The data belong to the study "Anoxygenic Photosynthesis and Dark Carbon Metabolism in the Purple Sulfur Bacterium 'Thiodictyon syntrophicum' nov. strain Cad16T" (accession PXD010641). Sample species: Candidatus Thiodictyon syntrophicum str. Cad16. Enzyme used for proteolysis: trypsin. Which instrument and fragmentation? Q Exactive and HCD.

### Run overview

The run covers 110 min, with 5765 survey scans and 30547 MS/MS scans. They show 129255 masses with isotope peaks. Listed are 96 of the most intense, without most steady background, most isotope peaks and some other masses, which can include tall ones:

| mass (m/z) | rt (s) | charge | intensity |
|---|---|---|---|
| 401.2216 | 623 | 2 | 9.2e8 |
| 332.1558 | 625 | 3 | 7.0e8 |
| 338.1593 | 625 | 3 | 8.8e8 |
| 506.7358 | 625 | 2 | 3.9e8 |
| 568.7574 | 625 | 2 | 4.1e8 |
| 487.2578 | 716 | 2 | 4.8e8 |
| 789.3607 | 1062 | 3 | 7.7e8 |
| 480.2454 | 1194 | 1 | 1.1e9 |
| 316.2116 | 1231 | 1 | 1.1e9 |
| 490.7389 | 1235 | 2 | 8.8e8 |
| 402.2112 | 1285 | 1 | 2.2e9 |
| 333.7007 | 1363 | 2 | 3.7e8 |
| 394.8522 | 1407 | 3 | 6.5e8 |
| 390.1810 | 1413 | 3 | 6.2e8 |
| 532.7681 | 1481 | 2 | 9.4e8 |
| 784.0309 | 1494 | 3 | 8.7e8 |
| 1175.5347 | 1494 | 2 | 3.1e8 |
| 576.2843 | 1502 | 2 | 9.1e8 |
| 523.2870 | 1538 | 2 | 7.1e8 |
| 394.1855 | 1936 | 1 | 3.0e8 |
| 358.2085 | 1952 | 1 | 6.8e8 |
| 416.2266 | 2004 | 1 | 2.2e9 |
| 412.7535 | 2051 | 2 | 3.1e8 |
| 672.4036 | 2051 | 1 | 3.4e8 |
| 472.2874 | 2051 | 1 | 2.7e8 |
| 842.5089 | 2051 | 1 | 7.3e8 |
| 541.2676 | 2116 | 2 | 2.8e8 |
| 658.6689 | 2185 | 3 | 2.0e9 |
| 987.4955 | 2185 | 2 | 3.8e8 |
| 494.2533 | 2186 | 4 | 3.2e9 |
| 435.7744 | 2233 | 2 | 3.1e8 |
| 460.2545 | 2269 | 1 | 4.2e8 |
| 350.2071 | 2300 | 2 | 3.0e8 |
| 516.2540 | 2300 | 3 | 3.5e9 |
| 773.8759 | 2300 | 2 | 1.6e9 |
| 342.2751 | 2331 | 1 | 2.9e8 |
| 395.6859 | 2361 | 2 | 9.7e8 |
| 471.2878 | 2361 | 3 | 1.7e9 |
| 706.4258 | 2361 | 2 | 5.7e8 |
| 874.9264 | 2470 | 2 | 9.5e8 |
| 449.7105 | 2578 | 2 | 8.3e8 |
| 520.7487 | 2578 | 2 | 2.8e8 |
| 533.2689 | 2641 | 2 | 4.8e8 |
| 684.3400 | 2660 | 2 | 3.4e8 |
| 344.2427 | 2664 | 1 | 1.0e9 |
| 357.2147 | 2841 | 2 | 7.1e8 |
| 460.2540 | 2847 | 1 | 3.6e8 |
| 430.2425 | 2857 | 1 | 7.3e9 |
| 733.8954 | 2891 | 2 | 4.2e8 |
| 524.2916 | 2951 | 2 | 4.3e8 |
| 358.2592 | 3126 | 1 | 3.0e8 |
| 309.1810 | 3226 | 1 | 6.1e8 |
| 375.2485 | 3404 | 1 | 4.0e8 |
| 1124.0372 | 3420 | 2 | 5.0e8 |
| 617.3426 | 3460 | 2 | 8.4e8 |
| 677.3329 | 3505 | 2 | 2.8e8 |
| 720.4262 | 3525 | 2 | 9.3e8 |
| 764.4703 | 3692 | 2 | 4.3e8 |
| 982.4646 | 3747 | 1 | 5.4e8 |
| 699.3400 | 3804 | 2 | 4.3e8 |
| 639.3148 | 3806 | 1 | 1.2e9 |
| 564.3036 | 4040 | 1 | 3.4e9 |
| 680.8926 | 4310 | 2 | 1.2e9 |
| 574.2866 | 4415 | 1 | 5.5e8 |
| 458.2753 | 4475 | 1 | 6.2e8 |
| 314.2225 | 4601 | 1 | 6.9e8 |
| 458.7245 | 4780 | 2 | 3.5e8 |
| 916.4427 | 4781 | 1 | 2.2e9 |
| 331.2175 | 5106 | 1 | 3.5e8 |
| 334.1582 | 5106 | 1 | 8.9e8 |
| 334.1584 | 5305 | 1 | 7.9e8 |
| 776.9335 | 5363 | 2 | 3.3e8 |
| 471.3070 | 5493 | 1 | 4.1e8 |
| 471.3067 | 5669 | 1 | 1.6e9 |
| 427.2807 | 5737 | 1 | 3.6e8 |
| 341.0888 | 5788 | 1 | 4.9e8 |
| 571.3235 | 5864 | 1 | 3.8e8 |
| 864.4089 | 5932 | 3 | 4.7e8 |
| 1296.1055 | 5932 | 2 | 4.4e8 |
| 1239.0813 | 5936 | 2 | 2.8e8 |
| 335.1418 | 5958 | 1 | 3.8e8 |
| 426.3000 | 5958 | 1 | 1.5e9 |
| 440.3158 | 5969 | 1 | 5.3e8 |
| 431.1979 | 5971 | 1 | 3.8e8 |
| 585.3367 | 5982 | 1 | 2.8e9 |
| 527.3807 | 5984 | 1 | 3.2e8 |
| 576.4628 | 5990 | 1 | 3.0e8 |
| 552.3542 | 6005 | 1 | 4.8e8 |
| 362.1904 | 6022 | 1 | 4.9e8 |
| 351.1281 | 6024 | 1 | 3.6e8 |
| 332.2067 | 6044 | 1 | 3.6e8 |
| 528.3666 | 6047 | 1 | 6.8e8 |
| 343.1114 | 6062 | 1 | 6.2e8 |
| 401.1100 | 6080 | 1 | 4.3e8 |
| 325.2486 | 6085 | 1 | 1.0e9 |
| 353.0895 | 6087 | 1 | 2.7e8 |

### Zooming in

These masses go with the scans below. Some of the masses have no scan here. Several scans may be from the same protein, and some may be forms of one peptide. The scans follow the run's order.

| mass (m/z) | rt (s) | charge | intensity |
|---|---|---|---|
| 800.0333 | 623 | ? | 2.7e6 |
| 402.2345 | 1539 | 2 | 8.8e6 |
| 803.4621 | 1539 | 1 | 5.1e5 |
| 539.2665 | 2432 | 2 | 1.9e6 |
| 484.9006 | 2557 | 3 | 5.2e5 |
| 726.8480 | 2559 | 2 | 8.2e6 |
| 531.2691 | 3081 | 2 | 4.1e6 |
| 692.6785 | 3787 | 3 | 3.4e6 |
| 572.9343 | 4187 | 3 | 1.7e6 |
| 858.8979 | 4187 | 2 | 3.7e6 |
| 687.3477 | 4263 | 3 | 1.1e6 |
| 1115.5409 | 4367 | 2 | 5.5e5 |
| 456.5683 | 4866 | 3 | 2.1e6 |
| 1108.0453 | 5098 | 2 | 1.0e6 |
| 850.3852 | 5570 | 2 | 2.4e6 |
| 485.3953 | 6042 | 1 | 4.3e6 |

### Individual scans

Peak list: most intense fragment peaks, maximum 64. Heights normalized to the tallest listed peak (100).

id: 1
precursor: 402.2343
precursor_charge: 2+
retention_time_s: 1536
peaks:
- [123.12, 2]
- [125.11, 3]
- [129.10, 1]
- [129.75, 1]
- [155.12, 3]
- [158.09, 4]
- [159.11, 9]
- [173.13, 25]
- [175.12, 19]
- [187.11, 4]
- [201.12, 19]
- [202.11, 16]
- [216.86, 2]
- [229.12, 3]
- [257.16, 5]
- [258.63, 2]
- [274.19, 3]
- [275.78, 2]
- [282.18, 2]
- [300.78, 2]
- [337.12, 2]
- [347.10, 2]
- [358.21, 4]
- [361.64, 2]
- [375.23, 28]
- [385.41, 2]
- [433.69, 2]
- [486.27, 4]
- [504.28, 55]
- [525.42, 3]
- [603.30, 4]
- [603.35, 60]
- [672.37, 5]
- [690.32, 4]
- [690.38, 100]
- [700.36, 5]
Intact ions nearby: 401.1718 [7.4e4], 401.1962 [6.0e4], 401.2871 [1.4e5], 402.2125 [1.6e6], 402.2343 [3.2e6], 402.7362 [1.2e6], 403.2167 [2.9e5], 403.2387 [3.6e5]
Proposed sequence: LSVETVR - 99%
Protein: Pyruvate-flavodoxin oxidoreductase (THSYN_04340, A0A2K8U3Z8, Candidatus Thiodictyon)
Explained peaks: y1 = 175.12, y2 = 274.19, y3 = 375.23, y4 = 504.28, y5 = 603.35, y6 = 690.38, b2 = 201.12, y1-17 = 158.09, y2-17 = 257.16, y3-17 = 358.21, y4-18 = 486.27, y6-18 = 672.37, b3-18 = 282.18, a2 = 173.13, int SV-28 = 159.11, int SV = 187.11, int VE = 229.12

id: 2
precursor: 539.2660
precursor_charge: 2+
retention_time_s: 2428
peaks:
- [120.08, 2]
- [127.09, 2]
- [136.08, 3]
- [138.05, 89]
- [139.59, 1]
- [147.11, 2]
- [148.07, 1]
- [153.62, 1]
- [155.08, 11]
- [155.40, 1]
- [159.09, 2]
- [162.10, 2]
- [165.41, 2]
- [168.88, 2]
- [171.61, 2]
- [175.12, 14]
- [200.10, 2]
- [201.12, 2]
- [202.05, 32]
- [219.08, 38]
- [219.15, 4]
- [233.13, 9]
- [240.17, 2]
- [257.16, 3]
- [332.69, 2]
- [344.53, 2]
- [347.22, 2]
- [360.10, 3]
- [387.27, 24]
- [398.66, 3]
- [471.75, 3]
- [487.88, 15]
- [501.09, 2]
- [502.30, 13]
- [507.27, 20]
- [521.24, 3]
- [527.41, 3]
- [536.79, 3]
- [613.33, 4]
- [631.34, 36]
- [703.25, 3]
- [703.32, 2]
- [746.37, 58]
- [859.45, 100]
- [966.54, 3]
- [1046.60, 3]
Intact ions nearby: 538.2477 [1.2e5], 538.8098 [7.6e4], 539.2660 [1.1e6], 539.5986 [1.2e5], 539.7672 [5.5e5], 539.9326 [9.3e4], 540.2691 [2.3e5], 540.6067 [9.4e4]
Proposed sequence: AM[Oxidation]IDEDLVR - 99%
Protein: Pyruvate-flavodoxin oxidoreductase (THSYN_04340, A0A2K8U3Z8, Candidatus Thiodictyon)
Explained peaks: y1 = 175.12, y3 = 387.27, y4 = 502.30, y5 = 631.34, y6 = 746.37, y7 = 859.45, b2 = 219.08, y2-17 = 257.16, y5-18 = 613.33, b2-64 = 155.08, precursor-64^2+ = 507.27, int DED = 360.10

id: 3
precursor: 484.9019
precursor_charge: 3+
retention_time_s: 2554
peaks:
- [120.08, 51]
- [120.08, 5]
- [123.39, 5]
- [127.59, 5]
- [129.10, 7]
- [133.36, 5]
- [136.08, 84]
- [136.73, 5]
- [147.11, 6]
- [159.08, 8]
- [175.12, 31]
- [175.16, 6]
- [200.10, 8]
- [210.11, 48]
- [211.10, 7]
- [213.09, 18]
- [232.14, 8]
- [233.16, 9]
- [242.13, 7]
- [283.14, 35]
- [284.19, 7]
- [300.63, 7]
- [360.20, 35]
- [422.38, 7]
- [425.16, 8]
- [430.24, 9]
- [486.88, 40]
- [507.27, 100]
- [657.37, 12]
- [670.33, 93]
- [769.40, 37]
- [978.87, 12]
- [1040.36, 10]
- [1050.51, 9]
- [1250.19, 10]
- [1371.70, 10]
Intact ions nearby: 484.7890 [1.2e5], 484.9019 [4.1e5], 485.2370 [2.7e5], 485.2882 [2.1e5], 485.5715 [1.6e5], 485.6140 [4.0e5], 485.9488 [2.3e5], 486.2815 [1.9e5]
Proposed sequence: GTAQNPDVYFQGR - 99%
Protein: Pyruvate-flavodoxin oxidoreductase (THSYN_04340, A0A2K8U3Z8, Candidatus Thiodictyon)
Explained peaks: y1 = 175.12, y2 = 232.14, y3 = 360.20, y4 = 507.27, y5 = 670.33, y6 = 769.40, b2 = 159.08, int AQ = 200.10, int PD = 213.09, F immonium = 120.08, Y immonium = 136.08

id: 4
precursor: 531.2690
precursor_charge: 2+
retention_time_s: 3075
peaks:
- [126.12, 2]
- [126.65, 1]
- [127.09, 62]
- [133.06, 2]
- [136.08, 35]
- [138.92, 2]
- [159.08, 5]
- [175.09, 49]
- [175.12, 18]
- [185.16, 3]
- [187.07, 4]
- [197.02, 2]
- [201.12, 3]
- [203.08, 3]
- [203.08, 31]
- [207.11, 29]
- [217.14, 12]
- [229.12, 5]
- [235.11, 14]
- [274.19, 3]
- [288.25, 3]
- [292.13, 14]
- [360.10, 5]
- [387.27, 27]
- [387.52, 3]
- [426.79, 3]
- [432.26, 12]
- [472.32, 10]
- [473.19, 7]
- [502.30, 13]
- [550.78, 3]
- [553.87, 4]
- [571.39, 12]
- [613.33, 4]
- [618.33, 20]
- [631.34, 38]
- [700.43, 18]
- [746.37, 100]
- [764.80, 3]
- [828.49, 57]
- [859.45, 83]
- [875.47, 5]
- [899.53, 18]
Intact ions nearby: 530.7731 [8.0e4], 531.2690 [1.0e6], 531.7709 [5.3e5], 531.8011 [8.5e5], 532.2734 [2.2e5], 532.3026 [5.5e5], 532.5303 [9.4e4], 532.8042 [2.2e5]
Compared with scan 2, this peptide measures about 15.99 Da lighter. Shared peaks include that scan's y1, y3, y4, y5, y6 and y7. Moved by the same mass: scan 2's b2 to 203.08.
Proposed sequence: AMIDEDLVR - 99%
Protein: Pyruvate-flavodoxin oxidoreductase (THSYN_04340, A0A2K8U3Z8, Candidatus Thiodictyon)
Explained peaks: y1 = 175.12, y2 = 274.19, y3 = 387.27, y4 = 502.30, y5 = 631.34, y6 = 746.37, y7 = 859.45, b2 = 203.08, y5-18 = 613.33, a2 = 175.09, int ID-28 = 201.12, int ID = 229.12, int DED = 360.10, int IDED = 473.19
Apparently also in the isolation window: YAGAEVLLAR, 2+, precursor 531.80. Ions: b2 = 235.11, b3 = 292.13, y4 = 472.32, y5 = 571.39, y6 = 700.43, y8 = 828.49, y9 = 899.53

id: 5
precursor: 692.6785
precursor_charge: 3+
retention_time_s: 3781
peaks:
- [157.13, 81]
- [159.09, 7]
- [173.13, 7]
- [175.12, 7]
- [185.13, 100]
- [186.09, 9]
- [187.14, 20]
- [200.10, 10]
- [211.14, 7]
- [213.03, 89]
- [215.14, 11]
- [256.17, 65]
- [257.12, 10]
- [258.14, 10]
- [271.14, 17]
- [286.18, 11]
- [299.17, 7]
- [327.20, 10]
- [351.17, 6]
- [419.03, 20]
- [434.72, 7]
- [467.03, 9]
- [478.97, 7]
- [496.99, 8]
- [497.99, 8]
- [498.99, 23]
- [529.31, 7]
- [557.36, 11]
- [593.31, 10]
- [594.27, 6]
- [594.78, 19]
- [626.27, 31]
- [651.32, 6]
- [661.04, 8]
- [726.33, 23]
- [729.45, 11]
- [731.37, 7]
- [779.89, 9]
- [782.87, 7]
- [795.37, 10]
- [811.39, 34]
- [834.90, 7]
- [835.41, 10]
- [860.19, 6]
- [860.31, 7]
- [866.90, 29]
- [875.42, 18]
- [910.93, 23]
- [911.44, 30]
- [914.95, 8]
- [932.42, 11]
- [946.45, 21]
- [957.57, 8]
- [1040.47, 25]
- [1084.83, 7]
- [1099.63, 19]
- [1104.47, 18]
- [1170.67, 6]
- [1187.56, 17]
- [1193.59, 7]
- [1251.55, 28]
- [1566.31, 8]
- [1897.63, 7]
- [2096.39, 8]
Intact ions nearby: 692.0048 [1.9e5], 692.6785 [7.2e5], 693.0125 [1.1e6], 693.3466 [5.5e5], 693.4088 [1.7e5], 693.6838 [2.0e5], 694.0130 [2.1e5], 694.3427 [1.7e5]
Proposed sequence: ALAAQGLSIFGDHSDVM[Oxidation]ATR - 99%
Protein: Pyruvate-flavodoxin oxidoreductase (THSYN_04340, A0A2K8U3Z8, Candidatus Thiodictyon)
Explained peaks: y1 = 175.12, y5 = 593.31, y7 = 795.37, y8 = 932.42, y10 = 1104.47, y11 = 1251.55, y11^2+ = 626.27, y13^2+ = 726.33, y14^2+ = 782.87, y15^2+ = 811.39, y16^2+ = 875.42, y17^2+ = 910.93, y18^2+ = 946.45, b2 = 185.13, b3 = 256.17, b4 = 327.20, y5-64 = 529.31, y7-64 = 731.37, y10-64 = 1040.47, y11-64^2+ = 594.27, y16-17^2+ = 866.90, a2 = 157.13, int QG = 186.09, int AQ = 200.10, int AQG = 257.12, int GLS = 258.14, int AAQ = 271.14, int QGL = 299.17, y17^2+ M+1 = 911.44

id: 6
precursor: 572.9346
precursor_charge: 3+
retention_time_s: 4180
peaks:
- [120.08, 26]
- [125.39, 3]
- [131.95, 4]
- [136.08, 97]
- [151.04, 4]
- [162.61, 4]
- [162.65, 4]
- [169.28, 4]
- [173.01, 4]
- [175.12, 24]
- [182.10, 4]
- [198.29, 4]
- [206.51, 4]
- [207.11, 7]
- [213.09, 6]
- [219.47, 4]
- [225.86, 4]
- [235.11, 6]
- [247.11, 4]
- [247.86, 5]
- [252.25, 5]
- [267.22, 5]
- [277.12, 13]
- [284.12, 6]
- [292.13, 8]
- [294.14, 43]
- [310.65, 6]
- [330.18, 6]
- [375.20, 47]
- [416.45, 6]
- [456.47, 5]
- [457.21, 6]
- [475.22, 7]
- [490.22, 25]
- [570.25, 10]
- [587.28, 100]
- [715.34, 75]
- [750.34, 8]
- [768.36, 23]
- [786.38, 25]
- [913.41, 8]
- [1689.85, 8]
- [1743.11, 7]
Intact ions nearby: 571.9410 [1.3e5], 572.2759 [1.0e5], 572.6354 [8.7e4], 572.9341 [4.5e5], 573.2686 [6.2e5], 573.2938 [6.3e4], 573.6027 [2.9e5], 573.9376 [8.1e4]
Proposed sequence: QYSLFEYAGAPDAER - 99%
Protein: Pyruvate-flavodoxin oxidoreductase (THSYN_04340, A0A2K8U3Z8, Candidatus Thiodictyon)
Explained peaks: y1 = 175.12, y3 = 375.20, y4 = 490.22, y5 = 587.28, y5^2+ = 294.14, y7 = 715.34, y8 = 786.38, y9^2+ = 475.22, b2 = 292.13, b6 = 768.36, y5-17 = 570.25, b6-18 = 750.34, b7-18 = 913.41, int YA-28 = 207.11, int PD = 213.09, int YA = 235.11, int FE = 277.12, int APD = 284.12, F immonium = 120.08, Y immonium = 136.08

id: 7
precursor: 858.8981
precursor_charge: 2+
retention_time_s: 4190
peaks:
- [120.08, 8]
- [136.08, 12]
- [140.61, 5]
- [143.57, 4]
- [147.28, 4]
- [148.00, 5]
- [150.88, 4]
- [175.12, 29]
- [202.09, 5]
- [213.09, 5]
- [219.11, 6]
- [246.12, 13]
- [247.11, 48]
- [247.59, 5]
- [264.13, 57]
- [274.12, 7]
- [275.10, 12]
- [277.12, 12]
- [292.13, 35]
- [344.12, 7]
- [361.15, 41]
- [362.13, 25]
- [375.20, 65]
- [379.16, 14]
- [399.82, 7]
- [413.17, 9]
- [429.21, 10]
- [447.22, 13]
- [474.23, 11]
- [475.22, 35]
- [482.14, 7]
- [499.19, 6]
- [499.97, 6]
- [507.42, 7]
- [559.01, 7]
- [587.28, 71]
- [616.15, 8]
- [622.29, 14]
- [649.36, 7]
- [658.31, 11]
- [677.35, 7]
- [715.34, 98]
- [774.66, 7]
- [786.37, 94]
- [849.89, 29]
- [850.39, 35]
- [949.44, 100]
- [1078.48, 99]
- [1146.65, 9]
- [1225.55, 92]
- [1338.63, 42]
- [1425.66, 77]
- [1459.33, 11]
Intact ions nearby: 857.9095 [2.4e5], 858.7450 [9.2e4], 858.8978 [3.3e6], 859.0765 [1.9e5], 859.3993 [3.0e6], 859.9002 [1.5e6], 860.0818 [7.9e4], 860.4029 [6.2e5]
Same neutral mass as scan 6, at another charge and at about the same time. Shared peaks include that scan's b2, y1, y3, y5, y7, y8 and y9^2+.
Proposed sequence: QYSLFEYAGAPDAER - 99%
Protein: Pyruvate-flavodoxin oxidoreductase (THSYN_04340, A0A2K8U3Z8, Candidatus Thiodictyon)
Explained peaks: y1 = 175.12, y3 = 375.20, y5 = 587.28, y6 = 658.31, y7 = 715.34, y8 = 786.37, y9 = 949.44, y9^2+ = 475.22, y10 = 1078.48, y11 = 1225.55, y12 = 1338.63, y13 = 1425.66, b2 = 292.13, b3 = 379.16, b2-18 = 274.12, b2-17 = 275.10, b3-18 = 361.15, b3-17 = 362.13, b4-18 = 474.23, b5-17 = 622.29, a2 = 264.13, precursor-18^2+ = 849.89, int PD = 213.09, int FE = 277.12, int PDAE = 413.17, F immonium = 120.08, Y immonium = 136.08, precursor-18^2+ M+1 = 850.39

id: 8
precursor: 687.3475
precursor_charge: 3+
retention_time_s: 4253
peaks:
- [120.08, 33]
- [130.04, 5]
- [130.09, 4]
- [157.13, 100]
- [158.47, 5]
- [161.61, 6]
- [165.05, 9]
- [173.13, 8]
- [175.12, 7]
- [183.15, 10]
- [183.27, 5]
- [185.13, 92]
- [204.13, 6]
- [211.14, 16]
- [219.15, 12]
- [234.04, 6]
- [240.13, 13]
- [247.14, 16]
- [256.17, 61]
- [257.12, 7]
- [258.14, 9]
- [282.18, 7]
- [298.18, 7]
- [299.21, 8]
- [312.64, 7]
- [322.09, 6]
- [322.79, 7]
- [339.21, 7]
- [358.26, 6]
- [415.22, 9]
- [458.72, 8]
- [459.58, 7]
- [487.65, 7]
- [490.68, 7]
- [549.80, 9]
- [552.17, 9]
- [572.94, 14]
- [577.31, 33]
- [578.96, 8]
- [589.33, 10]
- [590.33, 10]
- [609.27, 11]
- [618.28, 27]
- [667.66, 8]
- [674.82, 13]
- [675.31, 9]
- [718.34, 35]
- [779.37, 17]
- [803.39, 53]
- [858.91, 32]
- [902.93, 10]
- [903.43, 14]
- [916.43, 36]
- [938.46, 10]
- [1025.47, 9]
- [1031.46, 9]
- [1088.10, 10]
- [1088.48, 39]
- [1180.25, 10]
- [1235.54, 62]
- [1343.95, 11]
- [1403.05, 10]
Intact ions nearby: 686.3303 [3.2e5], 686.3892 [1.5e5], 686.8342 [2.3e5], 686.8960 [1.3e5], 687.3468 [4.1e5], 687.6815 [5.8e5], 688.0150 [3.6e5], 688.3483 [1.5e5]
Compared with scan 5, the neutral mass is about 15.99 Da lighter. Recurring here: scan 5's b2, b3 and y1. Moved by the same mass: that scan's y5 to 577.31, y7 to 779.37, y8 to 916.43, y10 to 1088.48, y11 to 1235.54.
Proposed sequence: ALAAQGLSIFGDHSDVMATR - 99%
Protein: Pyruvate-flavodoxin oxidoreductase (THSYN_04340, A0A2K8U3Z8, Candidatus Thiodictyon)
Explained peaks: y1 = 175.12, y5 = 577.31, y7 = 779.37, y8 = 916.43, y8^2+ = 458.72, y9 = 1031.46, y10 = 1088.48, y11 = 1235.54, y11^2+ = 618.28, y12^2+ = 674.82, y13^2+ = 718.34, y15^2+ = 803.39, y17^2+ = 902.93, y18^2+ = 938.46, b2 = 185.13, b3 = 256.17, y6-17 = 675.31, y11-18^2+ = 609.27, y16-17^2+ = 858.91, a2 = 157.13, int GLS-18 = 240.13, int AQG = 257.12, int GLS = 258.14, F immonium = 120.08, y17^2+ M+1 = 903.43

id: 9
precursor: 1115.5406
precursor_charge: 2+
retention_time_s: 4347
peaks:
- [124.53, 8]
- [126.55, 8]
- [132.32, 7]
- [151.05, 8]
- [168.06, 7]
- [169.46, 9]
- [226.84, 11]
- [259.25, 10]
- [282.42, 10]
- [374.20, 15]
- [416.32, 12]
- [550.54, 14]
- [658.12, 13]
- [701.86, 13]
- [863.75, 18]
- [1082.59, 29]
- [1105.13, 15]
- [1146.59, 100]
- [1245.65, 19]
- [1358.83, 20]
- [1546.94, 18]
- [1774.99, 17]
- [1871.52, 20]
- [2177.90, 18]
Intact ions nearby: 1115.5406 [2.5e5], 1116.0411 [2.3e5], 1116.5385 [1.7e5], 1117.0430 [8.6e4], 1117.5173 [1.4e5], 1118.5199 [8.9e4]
Proposed sequence: ETVNGYYSAVPAIVQQTM[Oxidation]DK - 60%
Protein: Pyruvate-flavodoxin oxidoreductase (THSYN_04340, A0A2K8U3Z8, Candidatus Thiodictyon), if the peptide is right
Explained peaks: y10 = 1146.59, y11 = 1245.65, y10-64 = 1082.59

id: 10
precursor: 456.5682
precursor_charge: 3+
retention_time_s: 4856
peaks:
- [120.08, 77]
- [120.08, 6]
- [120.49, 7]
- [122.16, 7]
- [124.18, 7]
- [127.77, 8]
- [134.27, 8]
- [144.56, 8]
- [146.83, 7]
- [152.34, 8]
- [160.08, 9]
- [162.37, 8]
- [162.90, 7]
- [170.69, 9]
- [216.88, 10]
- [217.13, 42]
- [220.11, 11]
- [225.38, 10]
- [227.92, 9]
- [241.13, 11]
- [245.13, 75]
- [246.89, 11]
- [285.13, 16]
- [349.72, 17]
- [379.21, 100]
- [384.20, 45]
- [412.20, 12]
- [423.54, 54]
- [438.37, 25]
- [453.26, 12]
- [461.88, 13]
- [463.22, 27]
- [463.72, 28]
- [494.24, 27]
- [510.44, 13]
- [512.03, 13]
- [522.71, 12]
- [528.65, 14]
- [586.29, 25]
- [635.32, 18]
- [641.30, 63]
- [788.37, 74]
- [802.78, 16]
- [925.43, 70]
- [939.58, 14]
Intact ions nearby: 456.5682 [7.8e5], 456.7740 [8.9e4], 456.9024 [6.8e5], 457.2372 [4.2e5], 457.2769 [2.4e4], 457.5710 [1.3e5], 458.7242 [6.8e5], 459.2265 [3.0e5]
Proposed sequence: VPFVHFFDGFR - 99%
Protein: Pyruvate-flavodoxin oxidoreductase (THSYN_04340, A0A2K8U3Z8, Candidatus Thiodictyon)
Explained peaks: y3 = 379.21, y4 = 494.24, y5 = 641.30, y6 = 788.37, y7 = 925.43, y7^2+ = 463.22, y9^2+ = 586.29, y10^3+ = 423.54, int PF-28 = 217.13, int PF = 245.13, int HF = 285.13, int FVH = 384.20, F immonium = 120.08, y7^2+ M+1 = 463.72

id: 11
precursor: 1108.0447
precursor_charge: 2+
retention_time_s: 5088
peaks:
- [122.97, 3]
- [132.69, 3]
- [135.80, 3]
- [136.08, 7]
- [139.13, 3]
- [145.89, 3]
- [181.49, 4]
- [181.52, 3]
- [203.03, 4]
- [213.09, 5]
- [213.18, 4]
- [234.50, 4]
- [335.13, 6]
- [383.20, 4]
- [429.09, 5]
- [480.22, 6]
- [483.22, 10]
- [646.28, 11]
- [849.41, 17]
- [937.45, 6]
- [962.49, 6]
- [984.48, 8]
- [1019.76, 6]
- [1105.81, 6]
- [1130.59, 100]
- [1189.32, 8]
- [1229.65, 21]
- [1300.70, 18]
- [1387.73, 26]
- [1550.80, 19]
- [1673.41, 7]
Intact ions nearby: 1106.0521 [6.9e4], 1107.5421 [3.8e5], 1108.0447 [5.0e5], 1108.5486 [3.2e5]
Proposed sequence: ETVNGYYSAVPAIVQQTMDK at M+1 - 90%
Protein: Pyruvate-flavodoxin oxidoreductase (THSYN_04340, A0A2K8U3Z8, Candidatus Thiodictyon)
Explained peaks: y7 = 849.41, y8 = 962.49, y10 = 1130.59, y11 = 1229.65, y12 = 1300.70, y13 = 1387.73, y14 = 1550.80, b2-18 = 213.09, b5-18 = 483.22, b6-18 = 646.28, int NGY = 335.13, Y immonium = 136.08

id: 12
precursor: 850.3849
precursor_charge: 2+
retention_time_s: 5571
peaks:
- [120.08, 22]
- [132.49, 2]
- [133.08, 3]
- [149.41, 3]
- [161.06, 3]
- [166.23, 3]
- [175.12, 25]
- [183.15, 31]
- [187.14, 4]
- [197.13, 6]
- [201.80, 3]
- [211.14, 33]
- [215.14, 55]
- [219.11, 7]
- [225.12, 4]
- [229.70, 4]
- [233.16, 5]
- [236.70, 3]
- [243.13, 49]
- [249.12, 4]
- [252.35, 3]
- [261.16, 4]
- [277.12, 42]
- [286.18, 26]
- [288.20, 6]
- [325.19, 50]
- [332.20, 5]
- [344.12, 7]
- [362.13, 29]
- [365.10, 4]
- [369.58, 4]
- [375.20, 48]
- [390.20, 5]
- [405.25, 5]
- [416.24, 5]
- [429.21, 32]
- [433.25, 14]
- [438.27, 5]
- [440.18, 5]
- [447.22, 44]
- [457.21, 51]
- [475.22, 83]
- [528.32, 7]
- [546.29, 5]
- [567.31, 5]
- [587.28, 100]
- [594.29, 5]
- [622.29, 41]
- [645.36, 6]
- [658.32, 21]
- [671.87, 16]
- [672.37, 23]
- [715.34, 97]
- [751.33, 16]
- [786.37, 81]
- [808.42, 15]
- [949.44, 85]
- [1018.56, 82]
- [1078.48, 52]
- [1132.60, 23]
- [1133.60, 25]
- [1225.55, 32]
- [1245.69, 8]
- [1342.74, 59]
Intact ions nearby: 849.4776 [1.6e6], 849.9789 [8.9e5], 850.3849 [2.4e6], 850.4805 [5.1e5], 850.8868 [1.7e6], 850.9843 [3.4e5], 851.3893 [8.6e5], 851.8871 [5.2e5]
Compared with scan 7, this peptide measures about 17.03 Da lighter. The peaks in common include scan 7's y3, y5, y6, y7, y8, y9, y10 and y11. Shifted by that mass: that scan's b3 to 362.13.
Proposed sequence: [Gln->pyro-Glu]-QYSLFEYAGAPDAER - 99%
Protein: Pyruvate-flavodoxin oxidoreductase (THSYN_04340, A0A2K8U3Z8, Candidatus Thiodictyon)
Explained peaks: y1 = 175.12, y3 = 375.20, y5 = 587.28, y6 = 658.32, y7 = 715.34, y8 = 786.37, y9 = 949.44, y10 = 1078.48, y11 = 1225.55, b3 = 362.13, b4 = 475.22, b5 = 622.29, b6 = 751.33, b3-18 = 344.12, b4-18 = 457.21, a4 = 447.22, a5 = 594.29, int LF-28 = 233.16, int FE-28 = 249.12, int LF = 261.16, int FE = 277.12, int LFE = 390.20, int FEY = 440.18, F immonium = 120.08

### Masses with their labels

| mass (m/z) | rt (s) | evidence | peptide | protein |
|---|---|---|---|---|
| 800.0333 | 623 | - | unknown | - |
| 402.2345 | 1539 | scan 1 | LSVETVR | Pyruvate-flavodoxin oxidoreductase (A0A2K8U3Z8) |
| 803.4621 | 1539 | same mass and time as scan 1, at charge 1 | LSVETVR | Pyruvate-flavodoxin oxidoreductase (A0A2K8U3Z8) |
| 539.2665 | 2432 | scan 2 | AM[Oxidation]IDEDLVR | Pyruvate-flavodoxin oxidoreductase (A0A2K8U3Z8) |
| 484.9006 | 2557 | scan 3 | GTAQNPDVYFQGR | Pyruvate-flavodoxin oxidoreductase (A0A2K8U3Z8) |
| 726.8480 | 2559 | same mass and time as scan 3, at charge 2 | GTAQNPDVYFQGR | Pyruvate-flavodoxin oxidoreductase (A0A2K8U3Z8) |
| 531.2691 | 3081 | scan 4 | AMIDEDLVR | Pyruvate-flavodoxin oxidoreductase (A0A2K8U3Z8) |
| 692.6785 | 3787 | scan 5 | ALAAQGLSIFGDHSDVM[Oxidation]ATR | Pyruvate-flavodoxin oxidoreductase (A0A2K8U3Z8) |
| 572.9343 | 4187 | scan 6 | QYSLFEYAGAPDAER | Pyruvate-flavodoxin oxidoreductase (A0A2K8U3Z8) |
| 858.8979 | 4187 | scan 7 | QYSLFEYAGAPDAER | Pyruvate-flavodoxin oxidoreductase (A0A2K8U3Z8) |
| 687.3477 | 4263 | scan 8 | ALAAQGLSIFGDHSDVMATR | Pyruvate-flavodoxin oxidoreductase (A0A2K8U3Z8) |
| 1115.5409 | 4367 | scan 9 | ETVNGYYSAVPAIVQQTM[Oxidation]DK (uncertain) | Pyruvate-flavodoxin oxidoreductase (A0A2K8U3Z8), if the peptide is right |
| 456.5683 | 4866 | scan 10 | VPFVHFFDGFR | Pyruvate-flavodoxin oxidoreductase (A0A2K8U3Z8) |
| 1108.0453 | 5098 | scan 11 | ETVNGYYSAVPAIVQQTMDK at M+1 | Pyruvate-flavodoxin oxidoreductase (A0A2K8U3Z8) |
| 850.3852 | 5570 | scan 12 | [Gln->pyro-Glu]-QYSLFEYAGAPDAER | Pyruvate-flavodoxin oxidoreductase (A0A2K8U3Z8) |
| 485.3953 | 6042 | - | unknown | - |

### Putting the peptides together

- Scans 1, 2, 3, 4, 5, 6, 7, 8, 10, 11 and 12: 7 peptides of Pyruvate-flavodoxin oxidoreductase (THSYN_04340, A0A2K8U3Z8, Candidatus Thiodictyon). These scans cover residues 117-136, 167-177, 188-203, 219-251 and 259-273 of its 1199 residues. Scan 9 may belong here too.